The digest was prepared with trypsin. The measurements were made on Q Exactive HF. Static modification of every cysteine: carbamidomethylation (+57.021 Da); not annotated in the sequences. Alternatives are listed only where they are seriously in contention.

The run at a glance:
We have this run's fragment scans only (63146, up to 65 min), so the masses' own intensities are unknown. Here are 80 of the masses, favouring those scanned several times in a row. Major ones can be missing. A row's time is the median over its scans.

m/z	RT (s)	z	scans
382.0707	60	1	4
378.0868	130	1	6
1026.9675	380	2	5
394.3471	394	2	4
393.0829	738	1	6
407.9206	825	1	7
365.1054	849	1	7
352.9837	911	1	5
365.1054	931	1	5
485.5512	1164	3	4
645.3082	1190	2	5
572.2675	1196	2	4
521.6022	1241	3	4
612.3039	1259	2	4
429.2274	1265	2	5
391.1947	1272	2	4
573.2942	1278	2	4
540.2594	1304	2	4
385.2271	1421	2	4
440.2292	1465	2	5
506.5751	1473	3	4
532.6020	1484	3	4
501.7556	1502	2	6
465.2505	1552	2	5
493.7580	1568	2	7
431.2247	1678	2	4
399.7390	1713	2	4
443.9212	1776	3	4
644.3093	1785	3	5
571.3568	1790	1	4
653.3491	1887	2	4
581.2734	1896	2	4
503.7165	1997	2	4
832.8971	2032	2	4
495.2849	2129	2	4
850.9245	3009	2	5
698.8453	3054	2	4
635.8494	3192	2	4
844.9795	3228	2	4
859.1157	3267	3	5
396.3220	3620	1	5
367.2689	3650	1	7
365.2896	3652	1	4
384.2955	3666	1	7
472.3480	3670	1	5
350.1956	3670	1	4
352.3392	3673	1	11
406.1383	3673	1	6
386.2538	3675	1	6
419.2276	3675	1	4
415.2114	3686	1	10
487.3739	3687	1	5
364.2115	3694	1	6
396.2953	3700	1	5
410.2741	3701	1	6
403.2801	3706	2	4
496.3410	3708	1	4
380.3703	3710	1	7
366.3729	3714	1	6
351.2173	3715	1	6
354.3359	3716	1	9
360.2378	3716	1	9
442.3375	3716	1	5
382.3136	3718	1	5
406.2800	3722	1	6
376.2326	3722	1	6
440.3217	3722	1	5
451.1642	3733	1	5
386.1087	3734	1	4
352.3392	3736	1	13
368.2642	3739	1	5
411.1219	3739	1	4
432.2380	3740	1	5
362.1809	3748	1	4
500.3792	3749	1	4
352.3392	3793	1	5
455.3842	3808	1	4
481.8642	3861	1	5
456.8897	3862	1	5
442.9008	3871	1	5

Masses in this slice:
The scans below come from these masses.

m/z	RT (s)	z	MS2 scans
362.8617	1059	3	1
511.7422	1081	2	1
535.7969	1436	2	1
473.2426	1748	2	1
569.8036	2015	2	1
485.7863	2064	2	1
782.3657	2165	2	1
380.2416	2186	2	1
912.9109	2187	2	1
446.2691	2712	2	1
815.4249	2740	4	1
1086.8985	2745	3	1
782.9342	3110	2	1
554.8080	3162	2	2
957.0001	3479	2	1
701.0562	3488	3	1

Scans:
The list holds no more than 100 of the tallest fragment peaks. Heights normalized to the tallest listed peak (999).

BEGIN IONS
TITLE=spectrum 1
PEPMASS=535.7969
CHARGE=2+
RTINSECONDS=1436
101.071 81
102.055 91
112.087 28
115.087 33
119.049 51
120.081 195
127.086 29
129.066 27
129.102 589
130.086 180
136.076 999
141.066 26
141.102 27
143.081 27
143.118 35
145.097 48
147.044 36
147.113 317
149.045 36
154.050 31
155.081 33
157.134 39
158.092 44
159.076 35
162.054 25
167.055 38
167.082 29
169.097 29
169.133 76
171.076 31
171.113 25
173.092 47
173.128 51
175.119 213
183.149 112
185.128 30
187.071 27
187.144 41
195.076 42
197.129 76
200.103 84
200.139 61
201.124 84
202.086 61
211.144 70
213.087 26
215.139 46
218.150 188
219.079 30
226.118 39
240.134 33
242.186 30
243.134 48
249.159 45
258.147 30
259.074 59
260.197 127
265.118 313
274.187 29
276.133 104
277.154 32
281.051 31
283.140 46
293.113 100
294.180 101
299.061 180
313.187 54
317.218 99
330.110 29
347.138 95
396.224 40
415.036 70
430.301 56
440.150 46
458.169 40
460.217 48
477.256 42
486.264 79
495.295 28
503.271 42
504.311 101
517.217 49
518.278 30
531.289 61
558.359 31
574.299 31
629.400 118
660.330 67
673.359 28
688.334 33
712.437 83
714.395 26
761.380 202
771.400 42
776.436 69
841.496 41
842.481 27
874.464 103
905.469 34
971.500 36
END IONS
Leading candidate: VPLTETAPSR (confidence 90%)
Matched peaks: {"175.119": "y1", "531.289": "y5", "660.330": "y6", "761.380": "y7", "874.464": "y8", "486.264": "y9^2", "197.129": "b2", "158.092": "y1-NH3", "477.256": "y9-H2O^2", "169.133": "a2", "102.055": "imm. E", "112.087": "imm. R-NH3"}

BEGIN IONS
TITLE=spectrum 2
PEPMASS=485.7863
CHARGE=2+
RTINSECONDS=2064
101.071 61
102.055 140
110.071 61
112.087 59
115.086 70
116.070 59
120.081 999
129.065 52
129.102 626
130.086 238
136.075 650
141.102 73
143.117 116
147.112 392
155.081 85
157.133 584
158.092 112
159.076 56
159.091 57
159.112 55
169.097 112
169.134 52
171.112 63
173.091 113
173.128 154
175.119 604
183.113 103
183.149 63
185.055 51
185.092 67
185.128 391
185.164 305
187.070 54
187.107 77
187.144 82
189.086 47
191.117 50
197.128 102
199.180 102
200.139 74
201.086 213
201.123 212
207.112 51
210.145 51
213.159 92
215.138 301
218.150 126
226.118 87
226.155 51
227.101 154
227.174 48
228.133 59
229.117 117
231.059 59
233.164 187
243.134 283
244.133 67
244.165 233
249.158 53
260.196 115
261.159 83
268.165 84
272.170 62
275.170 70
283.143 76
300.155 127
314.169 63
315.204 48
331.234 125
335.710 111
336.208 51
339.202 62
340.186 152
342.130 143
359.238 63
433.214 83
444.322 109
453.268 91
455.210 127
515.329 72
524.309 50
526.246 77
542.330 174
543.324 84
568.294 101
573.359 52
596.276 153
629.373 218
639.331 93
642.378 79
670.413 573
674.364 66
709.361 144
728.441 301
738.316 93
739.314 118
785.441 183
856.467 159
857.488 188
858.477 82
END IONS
Leading candidate: LADPELLAK via the M+1 peak (confidence 99%)
Matched peaks: {"147.112": "y1", "218.150": "y2", "331.234": "y3", "444.322": "y4", "573.359": "y5", "670.413": "y6", "335.710": "y6^2", "785.441": "y7", "856.467": "y8", "185.128": "b2", "300.155": "b3", "526.246": "b5", "639.331": "b6", "129.102": "y1-H2O", "130.086": "y1-NH3", "200.139": "y2-H2O", "201.123": "y2-NH3", "157.133": "a2", "340.186": "internal-PEL", "342.130": "internal-DPE", "453.268": "internal-PELL", "455.210": "internal-DPEL", "524.309": "internal-PELLA", "102.055": "imm. E"}

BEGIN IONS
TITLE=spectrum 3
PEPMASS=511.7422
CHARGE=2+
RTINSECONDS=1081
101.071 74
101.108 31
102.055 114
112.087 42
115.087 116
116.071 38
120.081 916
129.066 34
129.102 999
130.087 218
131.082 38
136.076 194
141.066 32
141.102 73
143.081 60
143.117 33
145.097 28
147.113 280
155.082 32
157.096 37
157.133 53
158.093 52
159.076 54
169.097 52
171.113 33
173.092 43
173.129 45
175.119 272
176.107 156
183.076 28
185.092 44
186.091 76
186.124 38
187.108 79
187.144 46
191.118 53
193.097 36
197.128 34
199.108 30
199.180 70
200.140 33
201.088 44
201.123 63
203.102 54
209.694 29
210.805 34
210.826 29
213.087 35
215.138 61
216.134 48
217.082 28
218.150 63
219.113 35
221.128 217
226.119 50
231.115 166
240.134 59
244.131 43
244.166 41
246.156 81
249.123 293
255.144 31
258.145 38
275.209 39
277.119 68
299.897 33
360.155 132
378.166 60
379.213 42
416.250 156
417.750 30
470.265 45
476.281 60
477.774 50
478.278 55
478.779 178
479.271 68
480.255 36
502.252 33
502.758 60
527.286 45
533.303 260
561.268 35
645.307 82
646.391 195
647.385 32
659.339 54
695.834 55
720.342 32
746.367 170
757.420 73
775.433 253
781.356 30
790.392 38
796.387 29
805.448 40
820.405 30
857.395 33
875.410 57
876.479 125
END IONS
Leading candidate: FESN[+0.9840]QPTAK (confidence 70%); alternatively FESNQ[+0.9840]PTAK (confidence 25%)
Matched peaks, taking the likeliest candidate: {"147.113": "y1", "218.150": "y2", "416.250": "y4", "659.339": "y6", "746.367": "y7", "875.410": "y8", "277.119": "b2", "129.102": "y1-H2O", "130.087": "y1-NH3", "200.140": "y2-H2O", "201.123": "y2-NH3", "527.286": "y5-NH3", "857.395": "y8-H2O", "249.123": "a2", "101.071": "imm. Q", "101.108": "imm. K", "102.055": "imm. E", "120.081": "imm. F"}

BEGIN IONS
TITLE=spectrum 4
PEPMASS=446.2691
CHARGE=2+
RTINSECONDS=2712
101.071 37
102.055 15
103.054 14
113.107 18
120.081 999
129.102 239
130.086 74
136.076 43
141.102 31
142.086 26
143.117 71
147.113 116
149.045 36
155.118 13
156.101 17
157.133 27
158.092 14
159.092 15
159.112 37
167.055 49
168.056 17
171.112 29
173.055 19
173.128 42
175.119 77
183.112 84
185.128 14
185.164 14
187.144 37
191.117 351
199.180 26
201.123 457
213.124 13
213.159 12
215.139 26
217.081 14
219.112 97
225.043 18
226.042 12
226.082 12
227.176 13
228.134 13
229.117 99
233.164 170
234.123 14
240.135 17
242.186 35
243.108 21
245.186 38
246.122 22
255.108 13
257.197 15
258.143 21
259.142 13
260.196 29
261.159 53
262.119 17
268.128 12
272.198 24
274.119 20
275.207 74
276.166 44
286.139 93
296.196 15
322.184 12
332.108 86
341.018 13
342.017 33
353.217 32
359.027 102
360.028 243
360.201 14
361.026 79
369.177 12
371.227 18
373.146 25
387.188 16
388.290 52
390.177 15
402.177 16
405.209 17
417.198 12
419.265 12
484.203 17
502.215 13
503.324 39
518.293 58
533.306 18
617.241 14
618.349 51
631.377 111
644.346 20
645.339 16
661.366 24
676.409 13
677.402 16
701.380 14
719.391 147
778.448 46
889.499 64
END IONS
Leading candidate: LFLLQ[+0.9840]TR (confidence 90%)
Matched peaks: {"175.119": "y1", "276.166": "y2", "405.209": "y3", "518.293": "y4", "631.377": "y5", "778.448": "y6", "261.159": "b2", "158.092": "y1-NH3", "259.142": "y2-NH3", "233.164": "a2", "120.081": "imm. F"}

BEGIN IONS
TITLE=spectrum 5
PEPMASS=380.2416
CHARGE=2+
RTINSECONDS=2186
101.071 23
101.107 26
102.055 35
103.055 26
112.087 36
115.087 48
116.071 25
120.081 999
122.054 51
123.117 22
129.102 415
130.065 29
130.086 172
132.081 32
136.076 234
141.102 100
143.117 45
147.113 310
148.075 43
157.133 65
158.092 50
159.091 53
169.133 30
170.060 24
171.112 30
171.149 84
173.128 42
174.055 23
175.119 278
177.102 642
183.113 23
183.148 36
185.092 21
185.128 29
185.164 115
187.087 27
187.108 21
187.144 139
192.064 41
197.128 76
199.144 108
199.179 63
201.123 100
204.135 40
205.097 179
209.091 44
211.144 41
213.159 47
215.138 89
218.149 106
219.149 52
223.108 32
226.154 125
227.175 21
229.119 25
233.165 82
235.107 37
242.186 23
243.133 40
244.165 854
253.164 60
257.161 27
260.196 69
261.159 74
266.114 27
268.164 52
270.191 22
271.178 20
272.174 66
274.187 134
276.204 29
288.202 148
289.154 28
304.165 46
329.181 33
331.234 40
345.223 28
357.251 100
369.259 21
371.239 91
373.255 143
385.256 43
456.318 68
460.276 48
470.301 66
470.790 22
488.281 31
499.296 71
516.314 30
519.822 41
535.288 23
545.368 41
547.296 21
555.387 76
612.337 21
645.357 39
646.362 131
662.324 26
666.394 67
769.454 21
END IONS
Leading candidate: GFVVIPK (confidence 90%)
Matched peaks: {"147.113": "y1", "244.165": "y2", "357.251": "y3", "456.318": "y4", "555.387": "y5", "205.097": "b2", "304.165": "b3", "516.314": "b5", "129.102": "y1-H2O", "130.086": "y1-NH3", "226.154": "y2-H2O", "187.087": "b2-H2O", "177.102": "a2", "371.239": "prec-H2O^2", "171.149": "internal-VV-CO", "183.148": "internal-IP-CO", "185.164": "internal-VI-CO", "199.144": "internal-VV", "211.144": "internal-IP", "213.159": "internal-VI", "101.107": "imm. K", "120.081": "imm. F"}

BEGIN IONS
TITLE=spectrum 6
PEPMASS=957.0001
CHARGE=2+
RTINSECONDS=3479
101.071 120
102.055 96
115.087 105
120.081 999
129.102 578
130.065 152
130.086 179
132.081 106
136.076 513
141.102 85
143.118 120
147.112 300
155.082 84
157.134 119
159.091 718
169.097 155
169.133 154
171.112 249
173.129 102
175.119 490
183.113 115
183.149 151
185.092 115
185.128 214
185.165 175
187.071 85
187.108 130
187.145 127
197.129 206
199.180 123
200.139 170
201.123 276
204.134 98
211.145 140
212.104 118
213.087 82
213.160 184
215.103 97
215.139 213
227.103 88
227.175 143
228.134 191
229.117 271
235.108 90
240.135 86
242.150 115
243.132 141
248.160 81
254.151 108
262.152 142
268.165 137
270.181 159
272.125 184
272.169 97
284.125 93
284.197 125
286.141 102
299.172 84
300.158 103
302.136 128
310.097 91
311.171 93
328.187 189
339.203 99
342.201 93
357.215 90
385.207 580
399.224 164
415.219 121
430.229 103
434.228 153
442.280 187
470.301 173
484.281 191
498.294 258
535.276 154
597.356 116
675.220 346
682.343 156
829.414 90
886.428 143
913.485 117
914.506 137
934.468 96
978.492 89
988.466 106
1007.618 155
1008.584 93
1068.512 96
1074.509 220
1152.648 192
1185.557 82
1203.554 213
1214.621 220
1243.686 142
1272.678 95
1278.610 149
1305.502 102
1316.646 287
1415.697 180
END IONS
Leading candidate: LGVDIVIESTGFFTDATK (confidence 99%)
Matched peaks: {"147.112": "y1", "248.160": "y2", "434.228": "y4", "535.276": "y5", "682.343": "y6", "829.414": "y7", "886.428": "y8", "1074.509": "y10", "1203.554": "y11", "1316.646": "y12", "1415.697": "y13", "171.112": "b2", "270.181": "b3", "385.207": "b4", "498.294": "b5", "597.356": "b6", "129.102": "y1-H2O", "130.086": "y1-NH3", "1185.557": "y11-H2O", "143.118": "a2", "357.215": "a4", "470.301": "a5", "272.125": "internal-GVD", "328.187": "internal-VDI", "342.201": "internal-VIE", "102.055": "imm. E", "120.081": "imm. F"}

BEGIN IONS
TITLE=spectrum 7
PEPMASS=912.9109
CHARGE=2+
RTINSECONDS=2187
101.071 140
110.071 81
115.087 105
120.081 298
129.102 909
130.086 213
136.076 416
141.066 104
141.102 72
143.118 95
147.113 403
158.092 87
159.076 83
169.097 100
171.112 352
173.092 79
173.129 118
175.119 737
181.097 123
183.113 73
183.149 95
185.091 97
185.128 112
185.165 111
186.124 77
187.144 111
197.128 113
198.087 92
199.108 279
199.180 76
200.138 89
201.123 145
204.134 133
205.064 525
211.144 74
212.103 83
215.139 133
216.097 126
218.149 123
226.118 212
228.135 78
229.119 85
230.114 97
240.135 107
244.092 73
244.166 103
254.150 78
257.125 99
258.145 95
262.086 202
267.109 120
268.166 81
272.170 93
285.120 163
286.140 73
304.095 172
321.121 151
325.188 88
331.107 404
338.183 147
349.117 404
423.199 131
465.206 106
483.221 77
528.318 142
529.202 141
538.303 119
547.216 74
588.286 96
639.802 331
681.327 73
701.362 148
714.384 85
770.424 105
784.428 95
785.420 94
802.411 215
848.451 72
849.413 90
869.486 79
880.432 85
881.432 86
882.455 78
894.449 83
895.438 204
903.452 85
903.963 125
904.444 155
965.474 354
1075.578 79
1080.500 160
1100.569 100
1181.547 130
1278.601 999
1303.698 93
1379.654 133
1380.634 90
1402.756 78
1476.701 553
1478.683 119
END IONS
Leading candidate: M[+15.9949]GGSPTPTDYTYTVYR (confidence 99%)
Matched peaks: {"175.119": "y1", "338.183": "y2", "538.303": "y4", "701.362": "y5", "802.411": "y6", "965.474": "y7", "1080.500": "y8", "1181.547": "y9", "1278.601": "y10", "639.802": "y10^2", "1379.654": "y11", "1476.701": "y12", "205.064": "b2", "262.086": "b3", "349.117": "b4", "547.216": "b6", "158.092": "y1-NH3", "681.327": "y11-H2O^2", "141.066": "b2-CH4SO", "198.087": "b3-CH4SO", "285.120": "b4-CH4SO", "331.107": "b4-H2O", "483.221": "b6-CH4SO", "529.202": "b6-H2O", "321.121": "a4", "286.140": "internal-SPT", "136.076": "imm. Y"}

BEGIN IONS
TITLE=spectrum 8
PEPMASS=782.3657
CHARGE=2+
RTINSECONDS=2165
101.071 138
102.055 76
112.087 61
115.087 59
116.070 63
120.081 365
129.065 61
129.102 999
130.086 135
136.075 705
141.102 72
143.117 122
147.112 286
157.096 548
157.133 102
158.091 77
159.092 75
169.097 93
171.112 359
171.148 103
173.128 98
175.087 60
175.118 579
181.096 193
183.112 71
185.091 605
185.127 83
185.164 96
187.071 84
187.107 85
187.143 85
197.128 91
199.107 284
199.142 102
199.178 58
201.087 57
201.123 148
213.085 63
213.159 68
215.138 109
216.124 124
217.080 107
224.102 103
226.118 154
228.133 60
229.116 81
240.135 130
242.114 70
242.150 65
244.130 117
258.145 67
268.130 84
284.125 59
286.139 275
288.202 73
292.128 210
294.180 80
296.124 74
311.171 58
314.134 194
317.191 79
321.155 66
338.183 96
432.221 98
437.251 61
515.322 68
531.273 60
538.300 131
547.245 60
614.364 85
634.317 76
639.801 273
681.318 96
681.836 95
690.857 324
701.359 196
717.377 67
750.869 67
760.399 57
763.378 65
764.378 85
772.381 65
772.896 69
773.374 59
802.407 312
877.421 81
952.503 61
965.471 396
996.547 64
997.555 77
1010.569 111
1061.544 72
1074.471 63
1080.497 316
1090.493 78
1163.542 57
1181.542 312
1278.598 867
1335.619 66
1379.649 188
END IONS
Against scan 7, the neutral mass is about 261.09 Da lighter. Recurring here: scan 7's y5, y6, y7, y8, y9, y10, y10^2 and y11.
Leading candidate: SPTPTDYTYTVYR (confidence 99%)
Matched peaks: {"175.118": "y1", "338.183": "y2", "437.251": "y3", "538.300": "y4", "701.359": "y5", "802.407": "y6", "965.471": "y7", "1080.497": "y8", "1181.542": "y9", "1278.598": "y10", "639.801": "y10^2", "1379.649": "y11", "185.091": "b2", "286.139": "b3", "158.091": "y1-NH3", "321.155": "y2-NH3", "1163.542": "y9-H2O", "681.318": "y11-H2O^2", "268.130": "b3-H2O", "157.096": "a2", "258.145": "a3", "171.112": "internal-PT-CO", "173.128": "internal-TV-CO", "181.096": "internal-PT-H2O", "183.112": "internal-TV-H2O", "199.107": "internal-PT", "201.123": "internal-TV", "217.080": "internal-TD", "296.124": "internal-PTD-H2O", "314.134": "internal-PTD", "112.087": "imm. R-NH3", "136.075": "imm. Y"}

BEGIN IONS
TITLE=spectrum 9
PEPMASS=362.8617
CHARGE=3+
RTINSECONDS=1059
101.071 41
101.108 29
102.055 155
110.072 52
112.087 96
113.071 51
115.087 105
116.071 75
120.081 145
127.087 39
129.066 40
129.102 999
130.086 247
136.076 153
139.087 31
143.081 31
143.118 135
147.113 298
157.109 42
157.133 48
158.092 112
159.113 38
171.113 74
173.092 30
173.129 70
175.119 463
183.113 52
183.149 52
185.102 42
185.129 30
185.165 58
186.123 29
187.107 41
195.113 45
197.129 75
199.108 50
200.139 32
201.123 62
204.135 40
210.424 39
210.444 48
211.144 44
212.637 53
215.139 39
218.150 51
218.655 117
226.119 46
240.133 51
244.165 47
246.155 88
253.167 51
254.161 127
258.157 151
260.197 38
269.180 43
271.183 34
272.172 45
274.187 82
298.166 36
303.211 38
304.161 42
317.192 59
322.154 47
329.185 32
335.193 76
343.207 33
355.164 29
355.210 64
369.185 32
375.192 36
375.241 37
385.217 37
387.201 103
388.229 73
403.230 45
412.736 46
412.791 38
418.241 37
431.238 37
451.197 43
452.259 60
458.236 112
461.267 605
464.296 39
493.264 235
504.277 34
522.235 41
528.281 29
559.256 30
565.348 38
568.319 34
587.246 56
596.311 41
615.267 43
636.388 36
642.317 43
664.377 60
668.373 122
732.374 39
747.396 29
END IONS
Leading candidate: TPRPLAEM[+15.9949]R (confidence 99%)
Matched peaks: {"175.119": "y1", "322.154": "y2", "451.197": "y3", "522.235": "y4", "732.374": "y6", "493.264": "y8^2", "199.108": "b2", "355.210": "b3", "452.259": "b4", "565.348": "b5", "636.388": "b6", "157.109": "y1-H2O", "158.092": "y1-NH3", "258.157": "y2-CH4SO", "387.201": "y3-CH4SO", "458.236": "y4-CH4SO", "668.373": "y6-CH4SO", "461.267": "y8-CH4SO^2", "171.113": "a2", "102.055": "imm. E", "112.087": "imm. R-NH3"}

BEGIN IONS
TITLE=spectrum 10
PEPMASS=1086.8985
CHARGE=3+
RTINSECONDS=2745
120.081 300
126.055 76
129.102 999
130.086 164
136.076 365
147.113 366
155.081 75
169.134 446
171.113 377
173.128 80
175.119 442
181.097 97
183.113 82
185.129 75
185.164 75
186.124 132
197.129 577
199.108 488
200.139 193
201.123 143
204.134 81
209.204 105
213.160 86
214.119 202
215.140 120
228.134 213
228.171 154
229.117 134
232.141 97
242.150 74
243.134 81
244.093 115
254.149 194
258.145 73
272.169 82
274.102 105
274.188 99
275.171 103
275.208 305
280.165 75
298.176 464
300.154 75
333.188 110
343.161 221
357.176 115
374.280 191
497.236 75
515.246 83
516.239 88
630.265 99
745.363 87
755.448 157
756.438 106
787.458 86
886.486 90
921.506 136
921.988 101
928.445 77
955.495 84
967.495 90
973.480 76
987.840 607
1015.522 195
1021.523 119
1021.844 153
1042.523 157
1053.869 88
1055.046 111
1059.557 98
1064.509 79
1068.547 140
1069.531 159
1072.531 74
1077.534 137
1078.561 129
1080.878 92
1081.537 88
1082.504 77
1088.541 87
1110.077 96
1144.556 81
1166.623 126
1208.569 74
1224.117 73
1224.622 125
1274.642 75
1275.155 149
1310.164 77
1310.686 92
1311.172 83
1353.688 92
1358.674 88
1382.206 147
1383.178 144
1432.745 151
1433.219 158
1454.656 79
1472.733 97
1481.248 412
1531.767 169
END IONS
Leading candidate: VPTPTGSATDLTFEAPRETSVEEINEIVKK (confidence 99%)
Matched peaks: {"147.113": "y1", "275.208": "y2", "374.280": "y3", "921.506": "y16^2", "1059.557": "y18^2", "1110.077": "y19^2", "1166.623": "y20^2", "1224.117": "y21^2", "1274.642": "y22^2", "1310.164": "y23^2", "1353.688": "y24^2", "1382.206": "y25^2", "1432.745": "y26^2", "1481.248": "y27^2", "987.840": "y27^3", "1531.767": "y28^2", "1021.523": "y28^3", "1053.869": "y29^3", "197.129": "b2", "298.176": "b3", "1208.569": "b23^2", "129.102": "y1-H2O", "130.086": "y1-NH3", "1472.733": "y27-NH3^2", "280.165": "b3-H2O", "169.134": "a2", "1080.878": "prec-H2O^3", "300.154": "internal-TPT", "343.161": "internal-PTGS", "357.176": "internal-EIN", "515.246": "internal-PTGSAT", "120.081": "imm. F", "1224.622": "y21^2 13C", "1275.155": "y22^2 13C"}

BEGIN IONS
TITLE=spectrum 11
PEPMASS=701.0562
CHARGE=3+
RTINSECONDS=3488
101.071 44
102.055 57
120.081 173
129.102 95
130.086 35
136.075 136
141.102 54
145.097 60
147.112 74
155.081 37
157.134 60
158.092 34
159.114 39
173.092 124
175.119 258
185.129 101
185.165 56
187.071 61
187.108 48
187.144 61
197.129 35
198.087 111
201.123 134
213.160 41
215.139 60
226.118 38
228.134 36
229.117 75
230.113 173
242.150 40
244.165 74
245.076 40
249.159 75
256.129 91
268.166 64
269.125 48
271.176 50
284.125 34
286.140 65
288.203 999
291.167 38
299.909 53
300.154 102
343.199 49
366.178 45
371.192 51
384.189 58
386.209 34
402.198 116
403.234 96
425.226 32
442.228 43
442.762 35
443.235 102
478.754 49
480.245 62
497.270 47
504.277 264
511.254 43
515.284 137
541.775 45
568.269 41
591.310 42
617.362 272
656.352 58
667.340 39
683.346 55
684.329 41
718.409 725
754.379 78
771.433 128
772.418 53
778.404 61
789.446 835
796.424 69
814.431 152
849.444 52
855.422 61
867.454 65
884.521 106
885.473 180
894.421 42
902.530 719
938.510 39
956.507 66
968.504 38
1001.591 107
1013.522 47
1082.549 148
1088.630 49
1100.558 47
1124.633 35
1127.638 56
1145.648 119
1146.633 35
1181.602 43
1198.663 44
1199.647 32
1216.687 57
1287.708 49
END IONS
Leading candidate: ATTQIGEIAAGSVLATITDIR (confidence 99%)
Matched peaks: {"175.119": "y1", "288.203": "y2", "403.234": "y3", "504.277": "y4", "617.362": "y5", "718.409": "y6", "789.446": "y7", "902.530": "y8", "1001.591": "y9", "1088.630": "y10", "1145.648": "y11", "1216.687": "y12", "173.092": "b2", "402.198": "b4", "515.284": "b5", "814.431": "b8", "885.473": "b9", "956.507": "b10", "1013.522": "b11", "1100.558": "b12", "158.092": "y1-NH3", "271.176": "y2-NH3", "771.433": "y7-H2O", "772.418": "y7-NH3", "884.521": "y8-H2O", "442.762": "y8-H2O^2", "1127.638": "y11-H2O", "155.081": "b2-H2O", "256.129": "b3-H2O", "384.189": "b4-H2O", "497.270": "b5-H2O", "796.424": "b8-H2O", "867.454": "b9-H2O", "1082.549": "b12-H2O", "145.097": "a2", "157.134": "internal-IA-CO", "159.114": "internal-SV-CO", "185.129": "internal-IA", "185.165": "internal-VL-CO", "187.071": "internal-GE", "187.108": "internal-SV", "187.144": "internal-TI-CO", "197.129": "internal-TI-H2O", "201.123": "internal-DI-CO", "213.160": "internal-VL", "215.139": "internal-TI", "229.117": "internal-DI", "230.113": "internal-TQ", "242.150": "internal-QI", "300.154": "internal-IGE", "343.199": "internal-TQI", "371.192": "internal-GEIA", "101.071": "imm. Q", "102.055": "imm. E"}

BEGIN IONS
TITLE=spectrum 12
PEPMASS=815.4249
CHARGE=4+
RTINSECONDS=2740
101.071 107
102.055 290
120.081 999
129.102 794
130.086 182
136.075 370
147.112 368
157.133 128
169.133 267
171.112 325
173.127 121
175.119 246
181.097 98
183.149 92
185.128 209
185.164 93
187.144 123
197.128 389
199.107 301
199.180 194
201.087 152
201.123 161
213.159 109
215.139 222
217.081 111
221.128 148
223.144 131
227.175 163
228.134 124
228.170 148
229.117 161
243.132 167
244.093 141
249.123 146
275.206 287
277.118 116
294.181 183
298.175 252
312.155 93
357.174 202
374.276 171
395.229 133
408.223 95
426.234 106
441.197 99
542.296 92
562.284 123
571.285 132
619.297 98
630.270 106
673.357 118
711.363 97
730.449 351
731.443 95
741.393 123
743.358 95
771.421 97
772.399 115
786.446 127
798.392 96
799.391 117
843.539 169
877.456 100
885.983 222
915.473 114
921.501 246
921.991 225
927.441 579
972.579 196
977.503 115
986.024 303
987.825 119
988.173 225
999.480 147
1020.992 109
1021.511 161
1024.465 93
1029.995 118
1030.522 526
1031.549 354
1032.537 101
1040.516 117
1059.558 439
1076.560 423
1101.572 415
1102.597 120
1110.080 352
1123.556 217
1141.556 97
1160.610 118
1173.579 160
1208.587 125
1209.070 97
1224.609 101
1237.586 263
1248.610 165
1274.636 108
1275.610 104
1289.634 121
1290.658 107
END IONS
The same neutral mass as scan 10, at another charge and at about the same time. Shared peaks include scan 10's y2, y3, y16^2, y18^2, y19^2, y22^2, y27^3 and y28^3.
Leading candidate: VPTPTGSATDLTFEAPRETSVEEINEIVKK (confidence 99%)
Matched peaks: {"147.112": "y1", "275.206": "y2", "374.276": "y3", "730.449": "y6", "843.539": "y7", "972.579": "y8", "885.983": "y15^2", "921.501": "y16^2", "986.024": "y17^2", "1059.558": "y18^2", "1110.080": "y19^2", "1274.636": "y22^2", "987.825": "y27^3", "1021.511": "y28^3", "197.128": "b2", "298.175": "b3", "395.229": "b4", "711.363": "b8", "927.441": "b10", "1040.516": "b11", "1141.556": "b12", "1029.995": "b20^2", "1208.587": "b23^2", "129.102": "y1-H2O", "130.086": "y1-NH3", "542.296": "y9-H2O^2", "877.456": "y15-NH3^2", "977.503": "y17-NH3^2", "1101.572": "y19-NH3^2", "1123.556": "b12-H2O", "1020.992": "b20-H2O^2", "169.133": "a2", "171.112": "internal-PT-CO", "181.097": "internal-PT-H2O", "185.164": "internal-IV-CO", "187.144": "internal-LT-CO", "199.107": "internal-PT", "201.087": "internal-EA", "201.123": "internal-DL-CO", "213.159": "internal-IV", "215.139": "internal-LT", "217.081": "internal-TD", "221.128": "internal-TF-CO", "228.134": "internal-IN", "228.170": "internal-VK", "229.117": "internal-DL", "243.132": "internal-EI", "244.093": "internal-NE", "249.123": "internal-TF", "277.118": "internal-FE", "357.174": "internal-EIN", "571.285": "internal-PRETS", "102.055": "imm. E", "120.081": "imm. F"}

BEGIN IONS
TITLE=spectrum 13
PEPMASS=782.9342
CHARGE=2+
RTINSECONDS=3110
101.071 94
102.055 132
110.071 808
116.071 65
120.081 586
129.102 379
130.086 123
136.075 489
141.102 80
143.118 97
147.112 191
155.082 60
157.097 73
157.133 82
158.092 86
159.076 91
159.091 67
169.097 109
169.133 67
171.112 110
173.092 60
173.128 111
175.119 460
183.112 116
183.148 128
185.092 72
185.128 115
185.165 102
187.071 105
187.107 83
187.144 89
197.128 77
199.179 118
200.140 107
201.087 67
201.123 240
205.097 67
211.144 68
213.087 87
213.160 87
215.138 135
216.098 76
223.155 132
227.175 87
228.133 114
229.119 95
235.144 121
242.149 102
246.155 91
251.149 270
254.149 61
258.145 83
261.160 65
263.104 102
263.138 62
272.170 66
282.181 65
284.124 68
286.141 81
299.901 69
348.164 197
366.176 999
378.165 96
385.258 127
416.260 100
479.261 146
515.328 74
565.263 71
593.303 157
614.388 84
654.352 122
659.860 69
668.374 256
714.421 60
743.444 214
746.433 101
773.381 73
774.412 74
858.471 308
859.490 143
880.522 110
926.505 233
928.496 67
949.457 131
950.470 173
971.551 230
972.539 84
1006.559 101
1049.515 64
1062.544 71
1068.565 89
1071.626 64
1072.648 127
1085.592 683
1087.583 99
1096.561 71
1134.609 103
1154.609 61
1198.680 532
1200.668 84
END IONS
Leading candidate: DLHLNLDEVVGIAR via the M+1 peak (confidence 99%)
Matched peaks: {"175.119": "y1", "246.155": "y2", "416.260": "y4", "515.328": "y5", "743.444": "y7", "858.471": "y8", "971.551": "y9", "1085.592": "y10", "1198.680": "y11", "668.374": "y12^2", "229.119": "b2", "366.176": "b3", "479.261": "b4", "593.303": "b5", "950.470": "b8", "1049.515": "b9", "659.860": "b12^2", "158.092": "y1-NH3", "1068.565": "y10-NH3", "348.164": "b3-H2O", "201.123": "a2", "129.102": "internal-VG-CO", "143.118": "internal-GI-CO", "157.097": "internal-VG", "157.133": "internal-IA-CO", "171.112": "internal-GI", "185.128": "internal-IA", "200.140": "internal-LN-CO", "223.155": "internal-LH-CO", "228.133": "internal-LN", "242.149": "internal-GIA", "251.149": "internal-LH", "102.055": "imm. E", "110.071": "imm. H"}

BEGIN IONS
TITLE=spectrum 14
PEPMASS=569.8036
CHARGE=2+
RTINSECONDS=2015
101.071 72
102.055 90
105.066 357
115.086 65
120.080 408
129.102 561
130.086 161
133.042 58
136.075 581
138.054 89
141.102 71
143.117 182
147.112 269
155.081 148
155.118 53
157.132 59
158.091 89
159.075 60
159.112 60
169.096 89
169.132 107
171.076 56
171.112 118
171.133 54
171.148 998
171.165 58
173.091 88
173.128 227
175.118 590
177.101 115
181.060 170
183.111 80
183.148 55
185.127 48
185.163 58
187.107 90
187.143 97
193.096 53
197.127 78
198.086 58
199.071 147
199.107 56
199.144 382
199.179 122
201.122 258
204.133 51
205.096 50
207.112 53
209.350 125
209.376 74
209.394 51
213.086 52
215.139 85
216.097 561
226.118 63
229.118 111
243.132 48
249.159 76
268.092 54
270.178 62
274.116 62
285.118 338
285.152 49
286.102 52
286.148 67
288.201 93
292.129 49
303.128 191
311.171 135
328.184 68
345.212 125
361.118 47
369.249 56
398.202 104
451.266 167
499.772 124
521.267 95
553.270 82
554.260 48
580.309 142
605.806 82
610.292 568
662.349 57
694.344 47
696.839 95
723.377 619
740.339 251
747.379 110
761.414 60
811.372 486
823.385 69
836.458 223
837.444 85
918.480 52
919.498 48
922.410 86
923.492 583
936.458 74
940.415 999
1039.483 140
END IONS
Leading candidate: SQSIIGSYGAR (confidence 90%)
Matched peaks: {"175.118": "y1", "553.270": "y5", "610.292": "y6", "723.377": "y7", "836.458": "y8", "923.492": "y9", "216.097": "b2", "303.128": "b3", "158.091": "y1-NH3", "286.148": "y3-NH3", "198.086": "b2-H2O", "199.071": "b2-NH3", "285.118": "b3-H2O", "286.102": "b3-NH3", "398.202": "b4-H2O", "292.129": "internal-YGA", "101.071": "imm. Q", "136.075": "imm. Y"}

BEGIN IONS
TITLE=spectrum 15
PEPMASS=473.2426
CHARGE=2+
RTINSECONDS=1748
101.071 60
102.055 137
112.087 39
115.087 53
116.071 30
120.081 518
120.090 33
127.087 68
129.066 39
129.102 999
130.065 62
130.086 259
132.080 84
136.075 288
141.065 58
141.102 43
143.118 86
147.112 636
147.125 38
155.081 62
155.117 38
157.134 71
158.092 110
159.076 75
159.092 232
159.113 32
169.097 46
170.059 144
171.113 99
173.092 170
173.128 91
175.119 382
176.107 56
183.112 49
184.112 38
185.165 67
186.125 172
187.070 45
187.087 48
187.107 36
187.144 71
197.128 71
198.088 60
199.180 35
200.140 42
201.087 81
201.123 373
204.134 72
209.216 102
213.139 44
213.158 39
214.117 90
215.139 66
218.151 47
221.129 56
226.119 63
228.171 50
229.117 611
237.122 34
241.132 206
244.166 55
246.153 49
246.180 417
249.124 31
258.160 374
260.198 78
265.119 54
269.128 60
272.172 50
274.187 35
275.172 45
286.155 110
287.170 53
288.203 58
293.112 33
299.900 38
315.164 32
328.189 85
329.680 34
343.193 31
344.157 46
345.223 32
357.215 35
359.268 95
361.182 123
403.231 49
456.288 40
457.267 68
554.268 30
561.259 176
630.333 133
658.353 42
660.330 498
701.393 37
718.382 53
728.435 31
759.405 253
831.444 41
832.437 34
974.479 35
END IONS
Leading candidate: WVVAQ[+0.9840]GER (confidence 98%)
Matched peaks: {"175.119": "y1", "361.182": "y3", "561.259": "y5", "660.330": "y6", "759.405": "y7", "286.155": "b2", "158.092": "y1-NH3", "344.157": "y3-NH3", "258.160": "a2", "102.055": "imm. E", "112.087": "imm. R-NH3", "159.092": "imm. W"}

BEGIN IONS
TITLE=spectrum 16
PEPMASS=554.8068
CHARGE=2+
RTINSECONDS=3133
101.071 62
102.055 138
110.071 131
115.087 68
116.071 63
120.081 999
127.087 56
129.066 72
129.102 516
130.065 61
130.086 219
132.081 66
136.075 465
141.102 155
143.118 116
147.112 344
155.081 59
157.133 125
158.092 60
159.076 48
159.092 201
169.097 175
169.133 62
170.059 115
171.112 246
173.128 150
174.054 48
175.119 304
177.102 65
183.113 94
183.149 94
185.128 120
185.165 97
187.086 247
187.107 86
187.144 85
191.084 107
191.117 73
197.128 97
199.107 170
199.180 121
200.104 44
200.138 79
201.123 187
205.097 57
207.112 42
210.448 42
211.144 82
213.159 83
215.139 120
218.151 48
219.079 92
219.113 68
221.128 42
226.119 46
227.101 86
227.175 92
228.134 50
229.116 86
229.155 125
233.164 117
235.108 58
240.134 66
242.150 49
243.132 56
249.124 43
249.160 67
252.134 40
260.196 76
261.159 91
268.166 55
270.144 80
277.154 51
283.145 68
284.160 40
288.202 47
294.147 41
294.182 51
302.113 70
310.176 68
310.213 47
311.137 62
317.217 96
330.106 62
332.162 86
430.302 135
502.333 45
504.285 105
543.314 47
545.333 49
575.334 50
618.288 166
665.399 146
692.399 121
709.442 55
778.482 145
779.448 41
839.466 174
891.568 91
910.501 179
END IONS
Leading candidate: TPAFFDLGLK (confidence 99%)
Matched peaks: {"147.112": "y1", "260.196": "y2", "317.217": "y3", "430.302": "y4", "545.333": "y5", "692.399": "y6", "839.466": "y7", "910.501": "y8", "504.285": "y9^2", "199.107": "b2", "270.144": "b3", "129.102": "y1-H2O", "130.086": "y1-NH3", "252.134": "b3-H2O", "171.112": "a2", "242.150": "a3", "120.081": "imm. F"}

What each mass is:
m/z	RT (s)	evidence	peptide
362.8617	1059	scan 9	TPRPLAEM[+15.9949]R
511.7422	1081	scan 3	FESN[+0.9840]QPTAK (site uncertain)
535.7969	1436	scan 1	VPLTETAPSR
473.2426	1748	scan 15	WVVAQ[+0.9840]GER
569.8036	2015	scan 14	SQSIIGSYGAR
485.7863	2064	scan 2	LADPELLAK via the M+1 peak
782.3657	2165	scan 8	SPTPTDYTYTVYR
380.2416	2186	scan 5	GFVVIPK
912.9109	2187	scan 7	M[+15.9949]GGSPTPTDYTYTVYR
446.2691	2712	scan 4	LFLLQ[+0.9840]TR
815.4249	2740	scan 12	VPTPTGSATDLTFEAPRETSVEEINEIVKK
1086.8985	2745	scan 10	VPTPTGSATDLTFEAPRETSVEEINEIVKK
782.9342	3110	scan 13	DLHLNLDEVVGIAR via the M+1 peak
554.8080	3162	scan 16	TPAFFDLGLK
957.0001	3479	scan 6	LGVDIVIESTGFFTDATK
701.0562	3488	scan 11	ATTQIGEIAAGSVLATITDIR